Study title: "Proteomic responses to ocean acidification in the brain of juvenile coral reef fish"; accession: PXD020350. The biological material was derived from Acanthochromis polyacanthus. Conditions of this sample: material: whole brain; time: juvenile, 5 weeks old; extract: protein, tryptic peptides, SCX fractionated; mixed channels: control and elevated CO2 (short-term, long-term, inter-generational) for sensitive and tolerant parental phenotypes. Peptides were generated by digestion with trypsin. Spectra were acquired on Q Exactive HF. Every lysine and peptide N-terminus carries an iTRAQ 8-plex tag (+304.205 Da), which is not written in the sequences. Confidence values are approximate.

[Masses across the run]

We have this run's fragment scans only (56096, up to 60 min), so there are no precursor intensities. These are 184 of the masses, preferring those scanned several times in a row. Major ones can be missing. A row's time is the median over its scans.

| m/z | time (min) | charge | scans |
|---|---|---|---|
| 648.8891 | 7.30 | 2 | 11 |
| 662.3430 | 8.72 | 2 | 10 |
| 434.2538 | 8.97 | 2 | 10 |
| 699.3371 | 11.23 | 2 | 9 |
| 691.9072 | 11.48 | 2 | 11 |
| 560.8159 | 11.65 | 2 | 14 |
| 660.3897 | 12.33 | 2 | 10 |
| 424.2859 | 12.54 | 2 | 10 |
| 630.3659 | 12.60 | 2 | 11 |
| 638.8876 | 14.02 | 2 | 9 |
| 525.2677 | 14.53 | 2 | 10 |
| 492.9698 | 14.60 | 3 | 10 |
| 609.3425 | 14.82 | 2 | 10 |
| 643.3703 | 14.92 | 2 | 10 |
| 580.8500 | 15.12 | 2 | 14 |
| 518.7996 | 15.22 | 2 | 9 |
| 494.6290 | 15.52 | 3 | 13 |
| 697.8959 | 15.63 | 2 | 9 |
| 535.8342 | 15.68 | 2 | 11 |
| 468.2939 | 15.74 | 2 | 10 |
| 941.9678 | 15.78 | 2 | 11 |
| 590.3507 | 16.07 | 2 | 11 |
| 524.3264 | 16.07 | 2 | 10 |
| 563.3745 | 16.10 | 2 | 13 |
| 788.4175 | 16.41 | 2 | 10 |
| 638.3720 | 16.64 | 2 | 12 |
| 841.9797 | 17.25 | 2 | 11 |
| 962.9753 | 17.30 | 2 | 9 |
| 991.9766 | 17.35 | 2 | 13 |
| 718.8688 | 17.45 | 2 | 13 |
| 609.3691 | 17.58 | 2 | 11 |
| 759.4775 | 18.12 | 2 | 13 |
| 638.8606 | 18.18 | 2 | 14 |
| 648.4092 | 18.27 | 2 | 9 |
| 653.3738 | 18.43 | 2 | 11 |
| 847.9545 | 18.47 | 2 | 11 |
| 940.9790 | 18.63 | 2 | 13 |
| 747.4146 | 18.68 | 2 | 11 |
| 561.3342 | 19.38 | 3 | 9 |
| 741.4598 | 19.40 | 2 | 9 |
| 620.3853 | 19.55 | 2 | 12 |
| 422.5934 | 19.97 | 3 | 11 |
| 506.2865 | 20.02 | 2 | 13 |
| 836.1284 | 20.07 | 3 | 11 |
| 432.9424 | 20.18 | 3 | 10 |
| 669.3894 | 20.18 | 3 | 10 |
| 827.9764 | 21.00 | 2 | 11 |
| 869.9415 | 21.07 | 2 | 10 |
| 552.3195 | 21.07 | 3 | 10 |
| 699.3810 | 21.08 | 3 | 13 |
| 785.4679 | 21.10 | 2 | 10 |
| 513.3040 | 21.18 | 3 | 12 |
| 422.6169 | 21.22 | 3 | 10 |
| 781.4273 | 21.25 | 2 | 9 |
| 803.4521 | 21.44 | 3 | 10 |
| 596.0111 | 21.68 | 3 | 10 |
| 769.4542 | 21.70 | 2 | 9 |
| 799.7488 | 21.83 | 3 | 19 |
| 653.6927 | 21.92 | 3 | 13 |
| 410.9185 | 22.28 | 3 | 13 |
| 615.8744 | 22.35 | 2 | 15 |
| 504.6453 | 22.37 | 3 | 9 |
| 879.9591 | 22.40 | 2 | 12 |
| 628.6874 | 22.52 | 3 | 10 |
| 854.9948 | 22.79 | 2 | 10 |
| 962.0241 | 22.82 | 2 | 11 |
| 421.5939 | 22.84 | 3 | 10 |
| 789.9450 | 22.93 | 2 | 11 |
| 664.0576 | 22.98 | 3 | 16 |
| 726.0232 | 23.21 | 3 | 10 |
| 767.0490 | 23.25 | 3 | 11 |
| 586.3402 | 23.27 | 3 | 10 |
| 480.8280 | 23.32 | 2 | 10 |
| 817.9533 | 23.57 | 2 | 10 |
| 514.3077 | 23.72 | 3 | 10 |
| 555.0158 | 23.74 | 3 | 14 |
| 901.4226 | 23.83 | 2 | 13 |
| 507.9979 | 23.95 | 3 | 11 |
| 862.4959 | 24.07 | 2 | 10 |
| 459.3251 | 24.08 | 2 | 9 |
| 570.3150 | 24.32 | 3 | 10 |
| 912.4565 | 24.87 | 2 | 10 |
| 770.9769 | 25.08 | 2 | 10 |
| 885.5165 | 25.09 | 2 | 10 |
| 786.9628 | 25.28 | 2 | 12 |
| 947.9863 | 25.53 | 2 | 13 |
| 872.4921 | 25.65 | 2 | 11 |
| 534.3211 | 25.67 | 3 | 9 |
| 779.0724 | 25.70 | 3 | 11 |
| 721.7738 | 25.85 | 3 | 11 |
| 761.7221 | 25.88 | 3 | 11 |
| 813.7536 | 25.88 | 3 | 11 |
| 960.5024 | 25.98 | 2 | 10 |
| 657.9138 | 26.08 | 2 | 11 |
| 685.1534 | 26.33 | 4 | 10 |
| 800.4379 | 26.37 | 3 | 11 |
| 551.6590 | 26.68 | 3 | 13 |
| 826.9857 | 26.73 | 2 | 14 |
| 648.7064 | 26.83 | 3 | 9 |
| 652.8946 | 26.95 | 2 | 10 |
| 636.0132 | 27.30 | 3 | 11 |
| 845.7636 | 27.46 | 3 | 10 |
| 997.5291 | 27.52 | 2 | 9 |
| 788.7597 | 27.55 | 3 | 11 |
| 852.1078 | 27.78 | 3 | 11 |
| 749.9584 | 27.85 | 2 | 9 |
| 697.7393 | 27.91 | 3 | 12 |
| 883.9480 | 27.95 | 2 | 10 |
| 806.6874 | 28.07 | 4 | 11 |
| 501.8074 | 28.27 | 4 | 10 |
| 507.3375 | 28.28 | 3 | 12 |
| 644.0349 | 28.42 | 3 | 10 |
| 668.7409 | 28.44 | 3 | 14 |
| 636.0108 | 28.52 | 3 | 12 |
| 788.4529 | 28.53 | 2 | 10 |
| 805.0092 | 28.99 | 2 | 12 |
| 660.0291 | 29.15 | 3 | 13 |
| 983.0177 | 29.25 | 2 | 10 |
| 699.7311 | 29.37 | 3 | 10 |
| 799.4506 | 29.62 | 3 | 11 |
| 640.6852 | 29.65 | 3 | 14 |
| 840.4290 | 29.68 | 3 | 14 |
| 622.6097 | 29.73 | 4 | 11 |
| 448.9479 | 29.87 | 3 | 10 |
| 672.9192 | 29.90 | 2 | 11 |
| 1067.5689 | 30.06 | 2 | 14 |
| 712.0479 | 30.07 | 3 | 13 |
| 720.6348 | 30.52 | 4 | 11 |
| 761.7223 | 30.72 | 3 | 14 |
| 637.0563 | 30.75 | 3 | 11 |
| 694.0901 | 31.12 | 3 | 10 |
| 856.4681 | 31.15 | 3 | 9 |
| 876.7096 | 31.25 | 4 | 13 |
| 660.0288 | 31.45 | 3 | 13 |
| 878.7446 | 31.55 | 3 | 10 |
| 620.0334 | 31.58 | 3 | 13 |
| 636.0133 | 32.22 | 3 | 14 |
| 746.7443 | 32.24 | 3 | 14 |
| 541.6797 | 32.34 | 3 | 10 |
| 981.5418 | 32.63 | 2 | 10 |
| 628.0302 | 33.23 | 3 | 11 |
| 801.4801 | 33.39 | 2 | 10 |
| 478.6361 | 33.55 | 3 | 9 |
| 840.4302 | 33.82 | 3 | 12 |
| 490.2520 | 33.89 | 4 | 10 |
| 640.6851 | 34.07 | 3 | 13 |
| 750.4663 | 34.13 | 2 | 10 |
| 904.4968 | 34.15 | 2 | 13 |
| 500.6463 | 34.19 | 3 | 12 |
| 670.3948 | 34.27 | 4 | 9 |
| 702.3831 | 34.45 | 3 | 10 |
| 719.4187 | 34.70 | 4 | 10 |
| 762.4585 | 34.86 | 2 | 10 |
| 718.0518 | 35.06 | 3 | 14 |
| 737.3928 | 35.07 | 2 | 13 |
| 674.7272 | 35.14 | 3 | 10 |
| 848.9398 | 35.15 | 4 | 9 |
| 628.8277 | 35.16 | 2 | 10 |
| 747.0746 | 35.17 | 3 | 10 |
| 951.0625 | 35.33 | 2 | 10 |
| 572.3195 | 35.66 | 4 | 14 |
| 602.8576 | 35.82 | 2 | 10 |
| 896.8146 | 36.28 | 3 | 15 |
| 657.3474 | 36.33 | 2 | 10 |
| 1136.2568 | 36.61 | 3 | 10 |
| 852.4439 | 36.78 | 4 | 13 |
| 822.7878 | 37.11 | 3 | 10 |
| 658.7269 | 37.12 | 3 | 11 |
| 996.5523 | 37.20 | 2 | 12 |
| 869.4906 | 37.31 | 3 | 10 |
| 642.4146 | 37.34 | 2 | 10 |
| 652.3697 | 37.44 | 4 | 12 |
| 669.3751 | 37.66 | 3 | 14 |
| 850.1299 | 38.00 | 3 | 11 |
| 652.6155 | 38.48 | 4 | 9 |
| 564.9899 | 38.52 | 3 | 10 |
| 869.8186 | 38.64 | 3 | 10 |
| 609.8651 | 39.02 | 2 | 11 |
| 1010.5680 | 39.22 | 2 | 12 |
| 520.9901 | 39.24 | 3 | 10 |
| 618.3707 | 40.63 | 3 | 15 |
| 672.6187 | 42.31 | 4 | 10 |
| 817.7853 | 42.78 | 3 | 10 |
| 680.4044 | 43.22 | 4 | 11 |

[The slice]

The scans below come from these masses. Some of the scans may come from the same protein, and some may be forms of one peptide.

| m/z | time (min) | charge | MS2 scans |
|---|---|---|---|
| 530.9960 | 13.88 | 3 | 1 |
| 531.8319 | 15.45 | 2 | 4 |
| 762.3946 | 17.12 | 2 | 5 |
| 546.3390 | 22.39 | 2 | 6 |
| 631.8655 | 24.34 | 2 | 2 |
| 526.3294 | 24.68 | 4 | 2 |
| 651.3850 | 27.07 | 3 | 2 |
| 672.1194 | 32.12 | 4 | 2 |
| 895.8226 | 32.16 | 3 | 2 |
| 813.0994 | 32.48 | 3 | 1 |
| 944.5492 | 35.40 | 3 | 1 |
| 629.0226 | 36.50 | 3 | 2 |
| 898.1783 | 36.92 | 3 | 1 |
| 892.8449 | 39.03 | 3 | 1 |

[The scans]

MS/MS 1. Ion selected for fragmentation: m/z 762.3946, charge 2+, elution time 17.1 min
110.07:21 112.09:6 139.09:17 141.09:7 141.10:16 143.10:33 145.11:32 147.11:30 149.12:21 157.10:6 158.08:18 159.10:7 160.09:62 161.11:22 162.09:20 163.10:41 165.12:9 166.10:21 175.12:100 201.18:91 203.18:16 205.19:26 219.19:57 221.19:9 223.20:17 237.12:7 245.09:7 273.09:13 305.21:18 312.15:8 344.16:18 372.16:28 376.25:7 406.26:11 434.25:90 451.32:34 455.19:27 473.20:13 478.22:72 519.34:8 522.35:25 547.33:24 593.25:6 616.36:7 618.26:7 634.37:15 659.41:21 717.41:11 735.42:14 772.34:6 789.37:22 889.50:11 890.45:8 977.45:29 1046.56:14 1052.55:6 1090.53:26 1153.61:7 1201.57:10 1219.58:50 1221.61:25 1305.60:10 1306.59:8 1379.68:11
Peaks accounted for: y1 +R = 175.12 | y4 +TSD = 478.22 | y5 +D = 593.25 | y7 +PV = 789.37 | y9 +ST = 977.45 | y10 +I = 1090.53 | b1 +E = 434.25 | b2 +I = 547.33 | b3 +S = 634.37 | b4 +T = 735.42 | b7 +PVD = 1046.56 | y7-NH3 = 772.34 | b3-H2O = 616.36 | b4-H2O = 717.41 | a1 = 406.26 | a2 = 519.34 | internal-PVD = 312.15 | immonium R-NH3 = 112.09 | tag ion = 305.21
Sequence: EISTPVDTSDR, 99%

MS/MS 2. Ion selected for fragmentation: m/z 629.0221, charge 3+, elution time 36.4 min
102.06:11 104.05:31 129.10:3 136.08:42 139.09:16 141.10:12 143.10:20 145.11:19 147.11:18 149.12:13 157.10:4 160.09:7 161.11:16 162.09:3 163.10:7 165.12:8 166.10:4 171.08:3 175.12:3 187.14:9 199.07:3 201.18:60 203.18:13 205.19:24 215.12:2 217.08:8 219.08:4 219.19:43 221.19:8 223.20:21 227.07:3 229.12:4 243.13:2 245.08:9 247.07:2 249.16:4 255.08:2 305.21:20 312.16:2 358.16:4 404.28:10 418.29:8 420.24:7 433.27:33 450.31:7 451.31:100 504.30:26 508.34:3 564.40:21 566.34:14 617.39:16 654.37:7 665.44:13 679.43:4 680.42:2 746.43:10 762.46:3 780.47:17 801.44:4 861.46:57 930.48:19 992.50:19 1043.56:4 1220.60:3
Peaks accounted for: y1 +K = 451.31 | y2 +L = 564.40 | y3 +T = 665.44 | y4 +D = 780.47 | b1 +Q = 433.27 | b2 +A = 504.30 | b3 +L = 617.39 | b4 +E = 746.43 | b5 +D = 861.46 | b6 +M = 992.50 | b8 +LD = 1220.60 | y4-H2O = 762.46 | internal-LED = 358.16 | immonium E = 102.06 | immonium M = 104.05 | tag ion = 305.21
Sequence: QALEDMLDTLK, 99%

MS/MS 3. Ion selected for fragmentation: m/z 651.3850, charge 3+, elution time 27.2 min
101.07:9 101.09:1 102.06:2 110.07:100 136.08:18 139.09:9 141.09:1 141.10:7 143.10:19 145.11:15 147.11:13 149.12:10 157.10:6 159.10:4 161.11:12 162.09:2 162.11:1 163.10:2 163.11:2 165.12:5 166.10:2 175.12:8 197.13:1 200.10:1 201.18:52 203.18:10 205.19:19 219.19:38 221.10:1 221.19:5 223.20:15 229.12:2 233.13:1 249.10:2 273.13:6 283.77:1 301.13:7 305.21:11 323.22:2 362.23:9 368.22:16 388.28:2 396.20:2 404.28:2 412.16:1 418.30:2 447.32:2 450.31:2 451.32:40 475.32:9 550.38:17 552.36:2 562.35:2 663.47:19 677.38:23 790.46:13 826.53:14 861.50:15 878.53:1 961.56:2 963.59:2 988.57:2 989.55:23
Peaks accounted for: y1 +K = 451.32 | y2 +V = 550.38 | y3 +L = 663.47 | y4 +Y = 826.53 | y5 +H = 963.59 | b1 +G = 362.23 | b2 +I = 475.32 | b3 +S = 562.35 | b4 +D = 677.38 | b5 +L = 790.46 | b6 +A = 861.50 | b7 +Q = 989.55 | a2 = 447.32 | a7 = 961.56 | internal-AQ = 200.10 | internal-DL = 229.12 | internal-HY-CO = 273.13 | internal-HY = 301.13 | immonium Q = 101.07 | immonium H = 110.07 | immonium Y = 136.08 | tag ion = 305.21
Sequence: GISDLAQHYLVK, 99%

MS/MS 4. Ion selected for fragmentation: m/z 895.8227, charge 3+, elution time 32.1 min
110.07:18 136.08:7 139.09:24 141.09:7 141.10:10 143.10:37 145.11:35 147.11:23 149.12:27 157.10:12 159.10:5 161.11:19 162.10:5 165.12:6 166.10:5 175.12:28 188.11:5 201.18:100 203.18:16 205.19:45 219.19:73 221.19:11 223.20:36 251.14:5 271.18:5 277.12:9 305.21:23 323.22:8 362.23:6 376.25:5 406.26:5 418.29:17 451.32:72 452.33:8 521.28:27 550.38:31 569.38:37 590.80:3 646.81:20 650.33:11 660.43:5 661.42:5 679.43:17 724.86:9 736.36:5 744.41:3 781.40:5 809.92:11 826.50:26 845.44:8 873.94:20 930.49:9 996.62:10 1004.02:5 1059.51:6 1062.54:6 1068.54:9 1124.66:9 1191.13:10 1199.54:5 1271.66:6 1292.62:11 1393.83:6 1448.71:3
Peaks accounted for: y1 +K = 451.32 | y2 +V = 550.38 | y3 +E = 679.43 | y4 +F = 826.50 | y6 +GL = 996.62 | y8 +GA = 1124.66 | y11 +VGL = 1393.83 | b1 +T = 406.26 | b2 +D = 521.28 | b3 +E = 650.33 | b8 = 1292.62 | b8++ = 646.81 | b10 +VG = 1448.71 | b10++ = 724.86 | b11++ +L = 781.40 | b12++ +G = 809.92 | b13++ +A = 845.44 | b14++ +G = 873.94 | b15++ +L = 930.49 | b16++ +F = 1004.02 | b17++ +E = 1068.54 | y3-H2O = 661.42 | tag ion = 305.21
Sequence: TDELREEDVGLGAGLFEVK, 99%

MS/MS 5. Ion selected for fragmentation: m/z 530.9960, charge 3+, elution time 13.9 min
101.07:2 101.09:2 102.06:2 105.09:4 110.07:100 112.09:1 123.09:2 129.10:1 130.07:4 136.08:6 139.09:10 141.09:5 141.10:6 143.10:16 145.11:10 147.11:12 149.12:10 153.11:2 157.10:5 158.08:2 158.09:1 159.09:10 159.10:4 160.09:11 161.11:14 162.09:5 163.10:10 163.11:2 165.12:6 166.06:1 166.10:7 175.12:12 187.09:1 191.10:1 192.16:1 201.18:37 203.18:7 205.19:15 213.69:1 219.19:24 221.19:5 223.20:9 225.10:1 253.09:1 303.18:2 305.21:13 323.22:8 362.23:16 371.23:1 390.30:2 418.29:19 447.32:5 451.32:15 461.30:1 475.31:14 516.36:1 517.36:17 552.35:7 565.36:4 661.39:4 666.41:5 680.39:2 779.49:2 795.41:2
Peaks accounted for: y1 +K = 451.32 | y2 +T = 552.35 | y3 +N = 666.41 | y4 +I = 779.49 | b1 +I = 418.29 | b2 +V = 517.36 | b4++ +HS = 371.23 | b4-H2O++ = 362.23 | a1 = 390.30 | immonium H = 110.07 | tag ion = 305.21
Sequence: IVHSAINTK, 99%

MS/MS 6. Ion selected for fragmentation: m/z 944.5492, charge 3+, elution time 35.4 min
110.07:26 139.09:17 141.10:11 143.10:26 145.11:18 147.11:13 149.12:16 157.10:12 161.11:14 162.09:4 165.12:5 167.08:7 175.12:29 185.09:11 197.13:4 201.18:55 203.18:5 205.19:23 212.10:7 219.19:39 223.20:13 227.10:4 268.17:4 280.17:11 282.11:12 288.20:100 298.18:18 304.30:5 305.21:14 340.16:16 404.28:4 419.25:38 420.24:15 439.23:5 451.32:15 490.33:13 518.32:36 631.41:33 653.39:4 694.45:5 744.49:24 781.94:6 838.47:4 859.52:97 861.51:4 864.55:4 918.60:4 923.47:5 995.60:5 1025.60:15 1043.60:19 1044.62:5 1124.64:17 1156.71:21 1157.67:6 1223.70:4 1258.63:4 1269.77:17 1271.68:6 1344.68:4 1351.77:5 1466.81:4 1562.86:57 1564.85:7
Peaks accounted for: y1 +R = 175.12 | y3 +SK = 694.45 | y5 +AV = 864.55 | y6 +M = 995.60 | y7 +E = 1124.64 | y8 +V = 1223.70 | y10 +GA = 1351.77 | y13 +PGG = 1562.86 | y13++ = 781.94 | y14++ +L = 838.47 | y20++ = 1157.67 | b1 +N = 419.25 | b2 +V = 518.32 | b3 +L = 631.41 | b4 +L = 744.49 | b5 +D = 859.52 | b7 +PS = 1043.60 | b9 +LL = 1269.77 | b7-H2O = 1025.60 | a2 = 490.33 | internal-PS-CO = 157.10 | internal-PS-H2O = 167.08 | internal-PS = 185.09 | internal-PGG = 212.10 | internal-LPG = 268.17 | internal-PSL-H2O = 280.17 | internal-PSL = 298.18 | internal-PGGGA = 340.16 | internal-PGGGAV = 439.23
Sequence: NVLLDPSLLPGGGAVEMAVSKR, 99%

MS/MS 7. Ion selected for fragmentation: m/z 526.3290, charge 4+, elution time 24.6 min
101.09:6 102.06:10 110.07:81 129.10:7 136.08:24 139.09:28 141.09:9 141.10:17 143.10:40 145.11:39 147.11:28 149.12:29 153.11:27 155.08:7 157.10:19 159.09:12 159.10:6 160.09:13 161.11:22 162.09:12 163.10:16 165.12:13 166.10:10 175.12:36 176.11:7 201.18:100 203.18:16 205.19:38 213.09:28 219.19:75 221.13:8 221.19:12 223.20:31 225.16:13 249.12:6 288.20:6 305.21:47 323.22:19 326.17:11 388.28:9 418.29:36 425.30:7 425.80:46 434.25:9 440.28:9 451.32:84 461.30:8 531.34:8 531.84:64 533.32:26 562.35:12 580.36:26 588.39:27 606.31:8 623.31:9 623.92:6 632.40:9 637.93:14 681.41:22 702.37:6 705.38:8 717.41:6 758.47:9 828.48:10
Peaks accounted for: y1 +K = 451.32 | y2 +E = 580.36 | y3 +T = 681.41 | y4 +F = 828.48 | y9+++ = 562.35 | b1 +L = 418.29 | b2++ +K = 425.80 | b4++ +PD = 531.84 | b5++ +L = 588.39 | b6++ +V = 637.93 | internal-PDL = 326.17 | internal-KPDL = 758.47 | immonium E = 102.06 | tag ion = 305.21
Sequence: LKPDLVFTEK, 99%

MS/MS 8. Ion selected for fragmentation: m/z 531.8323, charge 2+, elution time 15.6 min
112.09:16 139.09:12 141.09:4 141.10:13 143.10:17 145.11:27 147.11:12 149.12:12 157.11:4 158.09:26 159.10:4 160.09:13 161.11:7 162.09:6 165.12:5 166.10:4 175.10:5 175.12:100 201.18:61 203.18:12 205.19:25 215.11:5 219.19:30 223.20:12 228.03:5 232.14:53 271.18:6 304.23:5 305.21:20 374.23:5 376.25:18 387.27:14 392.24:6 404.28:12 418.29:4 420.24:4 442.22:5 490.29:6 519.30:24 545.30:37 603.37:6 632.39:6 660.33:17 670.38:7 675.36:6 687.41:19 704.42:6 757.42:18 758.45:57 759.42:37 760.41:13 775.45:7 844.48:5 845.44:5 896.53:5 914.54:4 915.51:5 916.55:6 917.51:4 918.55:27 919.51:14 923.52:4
Peaks accounted for: y1 +R = 175.12 | y6 = 687.41 | b1 +A = 376.25 | b2 +N = 490.29 | b3 +I = 603.37 | b4 +T = 704.42 | b5 +A = 775.45 | y1-NH3 = 158.09 | y2-NH3 = 271.18 | y6-NH3 = 670.38 | b5-NH3 = 758.45 | immonium R-NH3 = 112.09 | tag ion = 305.21
Sequence: ANITAIR, 75%

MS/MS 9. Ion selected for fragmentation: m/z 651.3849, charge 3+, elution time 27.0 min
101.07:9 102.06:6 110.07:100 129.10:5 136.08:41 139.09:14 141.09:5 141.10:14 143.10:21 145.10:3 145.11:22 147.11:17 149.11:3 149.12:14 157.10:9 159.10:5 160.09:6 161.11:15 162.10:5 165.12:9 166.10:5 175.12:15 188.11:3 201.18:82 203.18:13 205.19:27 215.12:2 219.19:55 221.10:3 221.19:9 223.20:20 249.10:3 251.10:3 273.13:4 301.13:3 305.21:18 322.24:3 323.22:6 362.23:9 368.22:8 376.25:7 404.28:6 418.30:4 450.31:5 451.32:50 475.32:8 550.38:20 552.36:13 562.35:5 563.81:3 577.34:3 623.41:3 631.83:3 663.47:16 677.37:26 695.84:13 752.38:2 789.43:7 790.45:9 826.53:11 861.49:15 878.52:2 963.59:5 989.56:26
The same precursor as scan 3 and at about the same time. The peaks in common include scan 3's b5, b6, b7, y1, y2, y3, y4 and y5.
Peaks accounted for: y1 +K = 451.32 | y2 +V = 550.38 | y3 +L = 663.47 | y4 +Y = 826.53 | y5 +H = 963.59 | b1 +G = 362.23 | b2 +I = 475.32 | b3 +S = 562.35 | b4 +D = 677.37 | b5 +L = 790.45 | b6 +A = 861.49 | b7 +Q = 989.56 | b8++ +H = 563.81 | immonium Q = 101.07 | immonium H = 110.07 | immonium Y = 136.08 | tag ion = 305.21
Sequence: GISDLAQHYLVK, 99%

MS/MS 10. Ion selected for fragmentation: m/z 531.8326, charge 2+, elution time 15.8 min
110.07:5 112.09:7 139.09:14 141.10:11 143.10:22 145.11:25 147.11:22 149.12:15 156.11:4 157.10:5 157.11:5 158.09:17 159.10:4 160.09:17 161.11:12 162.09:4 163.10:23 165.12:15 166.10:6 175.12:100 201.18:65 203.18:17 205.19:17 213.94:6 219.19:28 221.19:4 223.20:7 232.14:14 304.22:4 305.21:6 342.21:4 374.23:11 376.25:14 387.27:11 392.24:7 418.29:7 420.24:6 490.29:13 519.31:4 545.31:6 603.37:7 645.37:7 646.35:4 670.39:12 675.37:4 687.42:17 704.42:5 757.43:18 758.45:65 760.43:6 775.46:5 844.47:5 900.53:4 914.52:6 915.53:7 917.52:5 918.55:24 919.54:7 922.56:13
Peaks accounted for: y1 +R = 175.12 | y6 = 687.42 | b1 +A = 376.25 | b2 +N = 490.29 | b3 +I = 603.37 | b4 +T = 704.42 | b5 +A = 775.46 | y1-H2O = 157.11 | y1-NH3 = 158.09 | y3-NH3 = 342.21 | y6-NH3 = 670.39 | immonium R-NH3 = 112.09 | tag ion = 305.21
Sequence: ANITAIR, 80%

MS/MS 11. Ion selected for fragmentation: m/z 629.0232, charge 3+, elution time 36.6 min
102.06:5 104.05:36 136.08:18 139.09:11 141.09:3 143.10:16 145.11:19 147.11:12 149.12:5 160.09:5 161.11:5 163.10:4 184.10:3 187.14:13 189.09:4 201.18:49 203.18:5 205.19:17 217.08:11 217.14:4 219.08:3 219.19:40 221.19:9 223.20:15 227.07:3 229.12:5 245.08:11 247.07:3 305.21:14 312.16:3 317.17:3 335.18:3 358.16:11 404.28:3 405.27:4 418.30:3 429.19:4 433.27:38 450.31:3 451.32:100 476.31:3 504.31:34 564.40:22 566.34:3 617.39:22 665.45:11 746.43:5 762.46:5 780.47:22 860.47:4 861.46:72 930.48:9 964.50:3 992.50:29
Same precursor as scan 2 and at about the same time. Shared peaks include that scan's b3, b4, b5, b6, y1, y2, y3 and y4.
Peaks accounted for: y1 +K = 451.32 | y2 +L = 564.40 | y3 +T = 665.45 | y4 +D = 780.47 | b1 +Q = 433.27 | b2 +A = 504.31 | b3 +L = 617.39 | b4 +E = 746.43 | b5 +D = 861.46 | b6 +M = 992.50 | y4-H2O = 762.46 | a1 = 405.27 | a2 = 476.31 | internal-DT-CO = 189.09 | internal-DT = 217.08 | internal-DM-CO = 219.08 | internal-ED-H2O = 227.07 | internal-LD = 229.12 | internal-ED = 245.08 | internal-DM = 247.07 | internal-LED = 358.16 | internal-ALED = 429.19 | immonium E = 102.06 | immonium M = 104.05
Sequence: QALEDMLDTLK, 99%

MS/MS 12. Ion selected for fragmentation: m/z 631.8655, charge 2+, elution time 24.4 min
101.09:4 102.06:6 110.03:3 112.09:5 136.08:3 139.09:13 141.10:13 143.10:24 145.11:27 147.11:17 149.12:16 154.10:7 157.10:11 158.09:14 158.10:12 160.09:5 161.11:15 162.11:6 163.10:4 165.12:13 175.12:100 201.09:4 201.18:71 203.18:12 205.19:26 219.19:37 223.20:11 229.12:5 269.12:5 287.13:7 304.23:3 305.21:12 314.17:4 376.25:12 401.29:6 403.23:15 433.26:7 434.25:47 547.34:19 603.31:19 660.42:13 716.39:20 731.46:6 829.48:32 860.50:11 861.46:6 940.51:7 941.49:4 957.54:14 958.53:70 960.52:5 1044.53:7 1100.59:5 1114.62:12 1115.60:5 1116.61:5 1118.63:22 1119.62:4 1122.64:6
Peaks accounted for: y1 +R = 175.12 | y3 +VE = 403.23 | y5 +AE = 603.31 | y6 +L = 716.39 | y7 +I = 829.48 | b1 +E = 434.25 | b2 +I = 547.34 | b3 +L = 660.42 | b4 +A = 731.46 | b5 +E = 860.50 | y1-NH3 = 158.09 | y2-NH3 = 287.13 | internal-LAE = 314.17 | immonium E = 102.06 | immonium R-NH3 = 112.09 | tag ion = 305.21
Sequence: EILAEVER, 99%

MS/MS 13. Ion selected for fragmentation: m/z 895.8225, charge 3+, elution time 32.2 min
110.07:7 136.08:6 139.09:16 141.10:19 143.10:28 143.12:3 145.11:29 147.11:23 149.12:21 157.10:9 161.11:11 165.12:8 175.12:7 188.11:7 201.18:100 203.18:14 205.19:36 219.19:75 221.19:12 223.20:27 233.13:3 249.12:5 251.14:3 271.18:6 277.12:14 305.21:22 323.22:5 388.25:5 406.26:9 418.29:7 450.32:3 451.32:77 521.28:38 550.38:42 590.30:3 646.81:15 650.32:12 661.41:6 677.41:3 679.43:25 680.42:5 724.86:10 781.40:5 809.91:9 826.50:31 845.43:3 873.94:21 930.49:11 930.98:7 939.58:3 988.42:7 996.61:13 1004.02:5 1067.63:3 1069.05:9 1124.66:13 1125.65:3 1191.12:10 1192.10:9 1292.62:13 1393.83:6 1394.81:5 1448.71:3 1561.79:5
The same precursor as scan 4 and at about the same time. The peaks in common include that scan's b16++, y1, y2, y3, y4, y6, y8 and y11.
Peaks accounted for: y1 +K = 451.32 | y2 +V = 550.38 | y3 +E = 679.43 | y4 +F = 826.50 | y5 +L = 939.58 | y6 +G = 996.61 | y7 +A = 1067.63 | y8 +G = 1124.66 | y11 +VGL = 1393.83 | b1 +T = 406.26 | b2 +D = 521.28 | b3 +E = 650.32 | b8 = 1292.62 | b8++ = 646.81 | b10 +VG = 1448.71 | b10++ = 724.86 | b11 +L = 1561.79 | b11++ = 781.40 | b12++ +G = 809.91 | b13++ +A = 845.43 | b14++ +G = 873.94 | b15++ +L = 930.49 | b16++ +F = 1004.02 | y3-H2O = 661.41 | tag ion = 305.21
Sequence: TDELREEDVGLGAGLFEVK, 99%

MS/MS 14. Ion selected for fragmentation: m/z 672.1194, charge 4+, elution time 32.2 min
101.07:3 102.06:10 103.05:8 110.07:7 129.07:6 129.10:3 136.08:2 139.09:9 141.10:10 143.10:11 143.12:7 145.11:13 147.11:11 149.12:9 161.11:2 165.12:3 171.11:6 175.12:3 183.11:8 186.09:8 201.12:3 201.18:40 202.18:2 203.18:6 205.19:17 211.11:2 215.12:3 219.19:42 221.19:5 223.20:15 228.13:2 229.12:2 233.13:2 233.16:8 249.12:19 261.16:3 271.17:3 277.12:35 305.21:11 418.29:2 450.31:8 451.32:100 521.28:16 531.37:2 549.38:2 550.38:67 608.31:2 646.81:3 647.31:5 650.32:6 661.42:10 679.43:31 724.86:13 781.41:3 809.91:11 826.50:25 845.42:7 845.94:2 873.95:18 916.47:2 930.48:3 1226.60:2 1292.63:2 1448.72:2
The same neutral mass as scan 4, in a different charge state and at about the same time. Shared peaks include that scan's b12++, b13++, b14++, b15++, y1, y2, y3 and y4.
Peaks accounted for: y1 +K = 451.32 | y2 +V = 550.38 | y3 +E = 679.43 | y4 +F = 826.50 | b2 +TD = 521.28 | b3 +E = 650.32 | b8 = 1292.63 | b8++ = 646.81 | b10 +VG = 1448.72 | b10++ = 724.86 | b11++ +L = 781.41 | b12++ +G = 809.91 | b13++ +A = 845.42 | b14++ +G = 873.95 | b15++ +L = 930.48 | y3-H2O = 661.42 | internal-GA-CO = 101.07 | internal-GA = 129.07 | internal-GL-CO = 143.12 | internal-GL = 171.11 | internal-GAG = 186.09 | internal-EV-CO = 201.12 | internal-EV-H2O = 211.11 | internal-GLG = 228.13 | internal-EV = 229.12 | internal-LF-CO = 233.16 | internal-FE-CO = 249.12 | internal-LF = 261.16 | internal-FE = 277.12 | immonium E = 102.06 | tag ion = 305.21 | b8++ isotope = 647.31
Sequence: TDELREEDVGLGAGLFEVK, 99%

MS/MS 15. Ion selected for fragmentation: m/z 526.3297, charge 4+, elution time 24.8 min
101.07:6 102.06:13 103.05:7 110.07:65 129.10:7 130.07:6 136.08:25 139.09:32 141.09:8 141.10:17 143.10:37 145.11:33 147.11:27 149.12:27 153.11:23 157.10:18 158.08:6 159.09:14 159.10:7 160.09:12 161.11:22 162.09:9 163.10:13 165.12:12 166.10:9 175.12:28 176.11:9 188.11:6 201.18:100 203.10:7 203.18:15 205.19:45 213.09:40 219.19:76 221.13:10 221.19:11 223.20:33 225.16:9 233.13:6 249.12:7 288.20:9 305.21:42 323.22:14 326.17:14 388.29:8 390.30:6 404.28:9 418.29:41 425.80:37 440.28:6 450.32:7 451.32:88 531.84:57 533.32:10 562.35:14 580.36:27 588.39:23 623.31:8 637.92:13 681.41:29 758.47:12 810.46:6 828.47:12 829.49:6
The same precursor as scan 7 and at about the same time. Recurring here: that scan's b4++, b5++, b6++, y1, y2, y3, y4 and y9+++.
Peaks accounted for: y1 +K = 451.32 | y2 +E = 580.36 | y3 +T = 681.41 | y4 +F = 828.47 | y9+++ = 562.35 | b1 +L = 418.29 | b2++ +K = 425.80 | b4++ +PD = 531.84 | b5++ +L = 588.39 | b6++ +V = 637.92 | y4-H2O = 810.46 | a1 = 390.30 | internal-PDL = 326.17 | internal-KPDL = 758.47 | immonium E = 102.06 | tag ion = 305.21
Sequence: LKPDLVFTEK, 99%

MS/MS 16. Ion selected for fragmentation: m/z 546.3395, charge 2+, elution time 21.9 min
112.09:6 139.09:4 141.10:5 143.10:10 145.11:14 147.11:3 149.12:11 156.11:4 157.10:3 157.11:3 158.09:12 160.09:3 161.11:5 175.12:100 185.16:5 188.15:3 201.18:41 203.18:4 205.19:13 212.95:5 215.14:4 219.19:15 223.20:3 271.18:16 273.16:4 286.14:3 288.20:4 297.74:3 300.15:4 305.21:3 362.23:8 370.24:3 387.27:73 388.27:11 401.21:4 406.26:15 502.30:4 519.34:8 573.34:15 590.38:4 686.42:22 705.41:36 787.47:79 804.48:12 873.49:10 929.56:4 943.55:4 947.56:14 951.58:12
Peaks accounted for: y1 +R = 175.12 | y2 +I = 288.20 | y3 +V = 387.27 | y4 +D = 502.30 | y5 +A = 573.34 | y6 +I = 686.42 | b1 +T = 406.26 | b2 +I = 519.34 | b3 +A = 590.38 | b4 +D = 705.41 | b5 +V = 804.48 | y1-H2O = 157.11 | y1-NH3 = 158.09 | y2-NH3 = 271.18 | y3-NH3 = 370.24 | immonium R-NH3 = 112.09 | tag ion = 305.21
Sequence: TIADVIR, 99%

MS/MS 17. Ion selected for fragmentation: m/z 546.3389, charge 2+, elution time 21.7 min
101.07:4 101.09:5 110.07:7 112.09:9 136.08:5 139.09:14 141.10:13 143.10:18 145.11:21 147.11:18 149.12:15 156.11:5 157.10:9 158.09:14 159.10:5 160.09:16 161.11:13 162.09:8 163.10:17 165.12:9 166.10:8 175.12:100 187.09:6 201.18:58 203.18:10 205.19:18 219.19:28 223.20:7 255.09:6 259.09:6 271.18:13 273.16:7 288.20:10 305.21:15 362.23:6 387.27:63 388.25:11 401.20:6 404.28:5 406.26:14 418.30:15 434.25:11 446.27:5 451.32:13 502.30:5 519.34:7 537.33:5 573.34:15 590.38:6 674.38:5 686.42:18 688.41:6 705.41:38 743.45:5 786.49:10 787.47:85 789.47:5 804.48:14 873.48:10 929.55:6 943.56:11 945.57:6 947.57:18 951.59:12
Same precursor as scan 16 and at about the same time. Recurring here: that scan's b4, b5, y1, y2, y3, y4, y5 and y6.
Peaks accounted for: y1 +R = 175.12 | y2 +I = 288.20 | y3 +V = 387.27 | y4 +D = 502.30 | y5 +A = 573.34 | y6 +I = 686.42 | b1 +T = 406.26 | b2 +I = 519.34 | b3 +A = 590.38 | b4 +D = 705.41 | b5 +V = 804.48 | y1-NH3 = 158.09 | y2-NH3 = 271.18 | precursor-H2O++ = 537.33 | immonium R-NH3 = 112.09
Sequence: TIADVIR, 99%

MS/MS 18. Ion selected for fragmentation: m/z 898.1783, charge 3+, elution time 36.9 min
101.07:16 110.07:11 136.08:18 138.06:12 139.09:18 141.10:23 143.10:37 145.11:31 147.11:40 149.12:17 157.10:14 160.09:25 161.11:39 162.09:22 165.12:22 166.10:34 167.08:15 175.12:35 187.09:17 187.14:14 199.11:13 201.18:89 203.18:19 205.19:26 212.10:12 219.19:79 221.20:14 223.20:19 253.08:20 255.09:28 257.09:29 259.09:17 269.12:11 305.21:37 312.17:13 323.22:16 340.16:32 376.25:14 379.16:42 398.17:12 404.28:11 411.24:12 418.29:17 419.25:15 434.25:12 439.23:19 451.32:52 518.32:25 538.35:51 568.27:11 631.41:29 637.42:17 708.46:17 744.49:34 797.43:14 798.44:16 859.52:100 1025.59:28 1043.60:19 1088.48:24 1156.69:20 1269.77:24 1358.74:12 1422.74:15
Peaks accounted for: y1 +K = 451.32 | y2 +S = 538.35 | y3 +V = 637.42 | y4 +A = 708.46 | y12 = 1422.74 | b1 +N = 419.25 | b2 +V = 518.32 | b3 +L = 631.41 | b4 +L = 744.49 | b5 +D = 859.52 | b7 +PS = 1043.60 | b8 +L = 1156.69 | b9 +L = 1269.77 | b7-H2O = 1025.59 | internal-PGG = 212.10 | internal-PGGG = 269.12 | internal-PGGGA = 340.16 | internal-PGGGAV = 439.23 | tag ion = 305.21
Sequence: NVLLDPSLLPGGGAVEM(ox)AVSK selected as M+1, 98%

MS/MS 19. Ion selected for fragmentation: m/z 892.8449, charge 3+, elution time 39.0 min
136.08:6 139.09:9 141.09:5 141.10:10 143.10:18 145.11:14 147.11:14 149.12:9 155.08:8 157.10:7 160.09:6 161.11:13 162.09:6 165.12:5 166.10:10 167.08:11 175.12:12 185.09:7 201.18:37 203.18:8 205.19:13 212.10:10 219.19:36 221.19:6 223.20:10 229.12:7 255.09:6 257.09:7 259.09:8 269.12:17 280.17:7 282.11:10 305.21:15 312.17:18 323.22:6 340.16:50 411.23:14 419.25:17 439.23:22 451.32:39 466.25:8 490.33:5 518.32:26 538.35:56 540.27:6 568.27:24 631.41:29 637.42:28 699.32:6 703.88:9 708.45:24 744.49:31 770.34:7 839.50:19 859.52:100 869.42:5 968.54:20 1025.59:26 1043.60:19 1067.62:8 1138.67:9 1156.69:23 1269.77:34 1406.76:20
Peaks accounted for: y1 +K = 451.32 | y2 +S = 538.35 | y3 +V = 637.42 | y4 +A = 708.45 | y5 +M = 839.50 | y6 +E = 968.54 | y7 +V = 1067.62 | y12 = 1406.76 | y12++ = 703.88 | b1 +N = 419.25 | b2 +V = 518.32 | b3 +L = 631.41 | b4 +L = 744.49 | b5 +D = 859.52 | b7 +PS = 1043.60 | b8 +L = 1156.69 | b9 +L = 1269.77 | b7-H2O = 1025.59 | b8-H2O = 1138.67 | a2 = 490.33 | internal-PG = 155.08 | internal-PS-CO = 157.10 | internal-PS-H2O = 167.08 | internal-PS = 185.09 | internal-PGG = 212.10 | internal-LD = 229.12 | internal-PGGG = 269.12 | internal-PGGGA = 340.16 | internal-PGGGAV = 439.23 | tag ion = 305.21
Sequence: NVLLDPSLLPGGGAVEMAVSK selected as M+1, 99%

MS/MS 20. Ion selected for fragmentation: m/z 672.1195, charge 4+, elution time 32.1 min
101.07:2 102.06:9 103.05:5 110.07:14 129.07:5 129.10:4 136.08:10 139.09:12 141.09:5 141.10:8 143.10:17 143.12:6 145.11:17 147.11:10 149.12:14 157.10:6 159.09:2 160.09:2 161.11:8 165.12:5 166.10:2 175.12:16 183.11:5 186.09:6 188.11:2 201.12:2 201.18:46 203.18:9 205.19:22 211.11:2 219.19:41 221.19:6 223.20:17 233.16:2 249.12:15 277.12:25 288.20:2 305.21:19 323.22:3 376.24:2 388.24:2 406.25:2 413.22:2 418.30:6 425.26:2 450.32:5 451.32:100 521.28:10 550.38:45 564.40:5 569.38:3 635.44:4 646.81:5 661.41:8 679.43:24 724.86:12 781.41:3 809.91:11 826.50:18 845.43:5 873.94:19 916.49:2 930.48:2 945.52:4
The same precursor as scan 14 and at about the same time. Shared peaks include that scan's b12++, b13++, b14++, b15++, y1, y2, y3 and y4.
Peaks accounted for: y1 +K = 451.32 | y2 +V = 550.38 | y3 +E = 679.43 | y4 +F = 826.50 | b1 +T = 406.25 | b2 +D = 521.28 | b8++ = 646.81 | b10++ +VG = 724.86 | b11++ +L = 781.41 | b12++ +G = 809.91 | b13++ +A = 845.43 | b14++ +G = 873.94 | b15++ +L = 930.48 | y3-H2O = 661.41 | internal-GAG = 186.09 | immonium E = 102.06 | tag ion = 305.21
Sequence: TDELREEDVGLGAGLFEVK, 99%

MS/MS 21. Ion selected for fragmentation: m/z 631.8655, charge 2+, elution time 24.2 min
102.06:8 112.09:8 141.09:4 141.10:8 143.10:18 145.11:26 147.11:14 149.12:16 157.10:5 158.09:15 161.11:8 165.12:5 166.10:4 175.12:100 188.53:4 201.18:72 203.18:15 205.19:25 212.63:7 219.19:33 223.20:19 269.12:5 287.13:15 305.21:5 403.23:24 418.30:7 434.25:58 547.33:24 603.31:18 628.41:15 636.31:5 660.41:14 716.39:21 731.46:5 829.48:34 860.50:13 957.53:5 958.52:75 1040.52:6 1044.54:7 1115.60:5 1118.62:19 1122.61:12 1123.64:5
Same precursor as scan 12 and at about the same time. Recurring here: scan 12's b3, b4, b5, y1, y3, y5, y6 and y7.
Peaks accounted for: y1 +R = 175.12 | y3 +VE = 403.23 | y5 +AE = 603.31 | y6 +L = 716.39 | y7 +I = 829.48 | b1 +E = 434.25 | b2 +I = 547.33 | b3 +L = 660.41 | b4 +A = 731.46 | b5 +E = 860.50 | y1-NH3 = 158.09 | y2-NH3 = 287.13 | immonium E = 102.06 | immonium R-NH3 = 112.09 | tag ion = 305.21
Sequence: EILAEVER, 99%

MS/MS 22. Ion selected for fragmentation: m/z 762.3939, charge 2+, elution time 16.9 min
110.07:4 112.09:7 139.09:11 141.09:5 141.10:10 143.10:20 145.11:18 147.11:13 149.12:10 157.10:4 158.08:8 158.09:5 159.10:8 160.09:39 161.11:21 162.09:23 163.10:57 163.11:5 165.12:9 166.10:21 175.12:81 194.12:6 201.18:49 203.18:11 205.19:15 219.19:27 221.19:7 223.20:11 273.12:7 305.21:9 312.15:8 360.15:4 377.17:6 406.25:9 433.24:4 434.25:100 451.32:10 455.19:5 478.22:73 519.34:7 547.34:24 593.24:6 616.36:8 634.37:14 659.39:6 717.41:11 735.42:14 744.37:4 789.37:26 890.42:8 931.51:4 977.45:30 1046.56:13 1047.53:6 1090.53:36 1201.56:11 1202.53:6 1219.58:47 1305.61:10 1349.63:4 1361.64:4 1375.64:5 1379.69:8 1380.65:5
The same precursor as scan 1 and at about the same time. The peaks in common include scan 1's b4, b7, y1, y4, y5, y7, y9 and y10.
Peaks accounted for: y1 +R = 175.12 | y3 +SD = 377.17 | y4 +T = 478.22 | y5 +D = 593.24 | y7 +PV = 789.37 | y8 +T = 890.42 | y9 +S = 977.45 | y10 +I = 1090.53 | b1 +E = 434.25 | b2 +I = 547.34 | b3 +S = 634.37 | b4 +T = 735.42 | b7 +PVD = 1046.56 | y1-NH3 = 158.09 | y2-NH3 = 273.12 | y3-NH3 = 360.15 | b3-H2O = 616.36 | b4-H2O = 717.41 | a1 = 406.25 | a2 = 519.34 | internal-PVD = 312.15 | immonium R-NH3 = 112.09 | tag ion = 305.21
Sequence: EISTPVDTSDR, 99%

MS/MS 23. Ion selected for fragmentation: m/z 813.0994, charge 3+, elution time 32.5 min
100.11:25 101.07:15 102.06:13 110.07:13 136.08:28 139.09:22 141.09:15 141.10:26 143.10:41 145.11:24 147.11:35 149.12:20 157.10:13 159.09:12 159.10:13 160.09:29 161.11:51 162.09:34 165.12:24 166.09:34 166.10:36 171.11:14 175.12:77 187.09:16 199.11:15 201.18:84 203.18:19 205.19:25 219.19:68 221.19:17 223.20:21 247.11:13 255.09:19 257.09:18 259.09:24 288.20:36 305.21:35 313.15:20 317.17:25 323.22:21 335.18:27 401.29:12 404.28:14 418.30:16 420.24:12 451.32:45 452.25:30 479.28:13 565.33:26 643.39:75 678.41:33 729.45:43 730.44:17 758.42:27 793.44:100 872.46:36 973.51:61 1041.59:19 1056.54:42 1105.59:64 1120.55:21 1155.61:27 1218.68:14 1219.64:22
Peaks accounted for: y1 +R = 175.12 | y2 +L = 288.20 | y3 +I = 401.29 | y6 +GNA = 643.39 | y7 +D = 758.42 | y8 +N = 872.46 | y9 +T = 973.51 | y10 +M(ox) = 1120.55 | b1 +M(ox) = 452.25 | b2 +L = 565.33 | b3 +L = 678.41 | b4 +D = 793.44 | b8 = 1105.59 | b9 +I = 1218.68 | y10-CH4SO = 1056.54 | y11-CH4SO = 1155.61 | b4-CH4SO = 729.45 | b8-CH4SO = 1041.59 | internal-PTGG = 313.15 | tag ion = 305.21
Sequence: M(ox)LLDPTGGIVM(ox)TNDGNAILR, 90%

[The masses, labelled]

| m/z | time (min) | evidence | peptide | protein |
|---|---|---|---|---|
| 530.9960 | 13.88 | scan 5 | IVHSAINTK | T-complex protein 1 subunit gamma (A0A3Q1FDG3) |
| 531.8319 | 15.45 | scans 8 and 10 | ANITAIR (uncertain) | T-complex protein 1 subunit gamma (A0A3Q1FDG3), if the peptide is right |
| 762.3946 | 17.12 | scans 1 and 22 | EISTPVDTSDR | T-complex protein 1 subunit gamma (A0A3Q1FDG3) |
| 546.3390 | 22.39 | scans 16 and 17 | TIADVIR | T-complex protein 1 subunit gamma (A0A3Q1FDG3) |
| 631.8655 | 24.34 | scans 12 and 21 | EILAEVER | T-complex protein 1 subunit gamma (A0A3Q1FDG3) |
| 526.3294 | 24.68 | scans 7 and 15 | LKPDLVFTEK | T-complex protein 1 subunit gamma (A0A3Q1FDG3) |
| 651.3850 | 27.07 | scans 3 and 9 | GISDLAQHYLVK | T-complex protein 1 subunit gamma (A0A3Q1FDG3) |
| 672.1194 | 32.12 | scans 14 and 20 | TDELREEDVGLGAGLFEVK | T-complex protein 1 subunit gamma (A0A3Q1FDG3) |
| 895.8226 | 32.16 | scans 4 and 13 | TDELREEDVGLGAGLFEVK | T-complex protein 1 subunit gamma (A0A3Q1FDG3) |
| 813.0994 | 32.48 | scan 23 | M(ox)LLDPTGGIVM(ox)TNDGNAILR | T-complex protein 1 subunit gamma (A0A3Q1FDG3) |
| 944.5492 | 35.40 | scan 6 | NVLLDPSLLPGGGAVEMAVSKR | T-complex protein 1 subunit gamma (A0A3Q1FDG3) |
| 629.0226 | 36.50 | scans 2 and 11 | QALEDMLDTLK | T-complex protein 1 subunit gamma (A0A3Q1FDG3) |
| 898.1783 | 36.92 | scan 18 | NVLLDPSLLPGGGAVEM(ox)AVSK selected as M+1 | T-complex protein 1 subunit gamma (A0A3Q1FDG3) |
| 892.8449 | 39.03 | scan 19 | NVLLDPSLLPGGGAVEMAVSK selected as M+1 | T-complex protein 1 subunit gamma (A0A3Q1FDG3) |

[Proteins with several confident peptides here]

- Scans 1, 2, 3, 4, 5, 6, 7, 9, 11, 12, 13, 14, 15, 16, 17, 18, 19, 20, 21, 22 and 23: 11 peptides of T-complex protein 1 subunit gamma (A0A3Q1FDG3). These scans cover residues 31-37, 48-67, 127-148, 154-162, 284-305, 334-352, 381-388 and 399-420 of its 540 residues. Scans 8 and 10 may belong here too.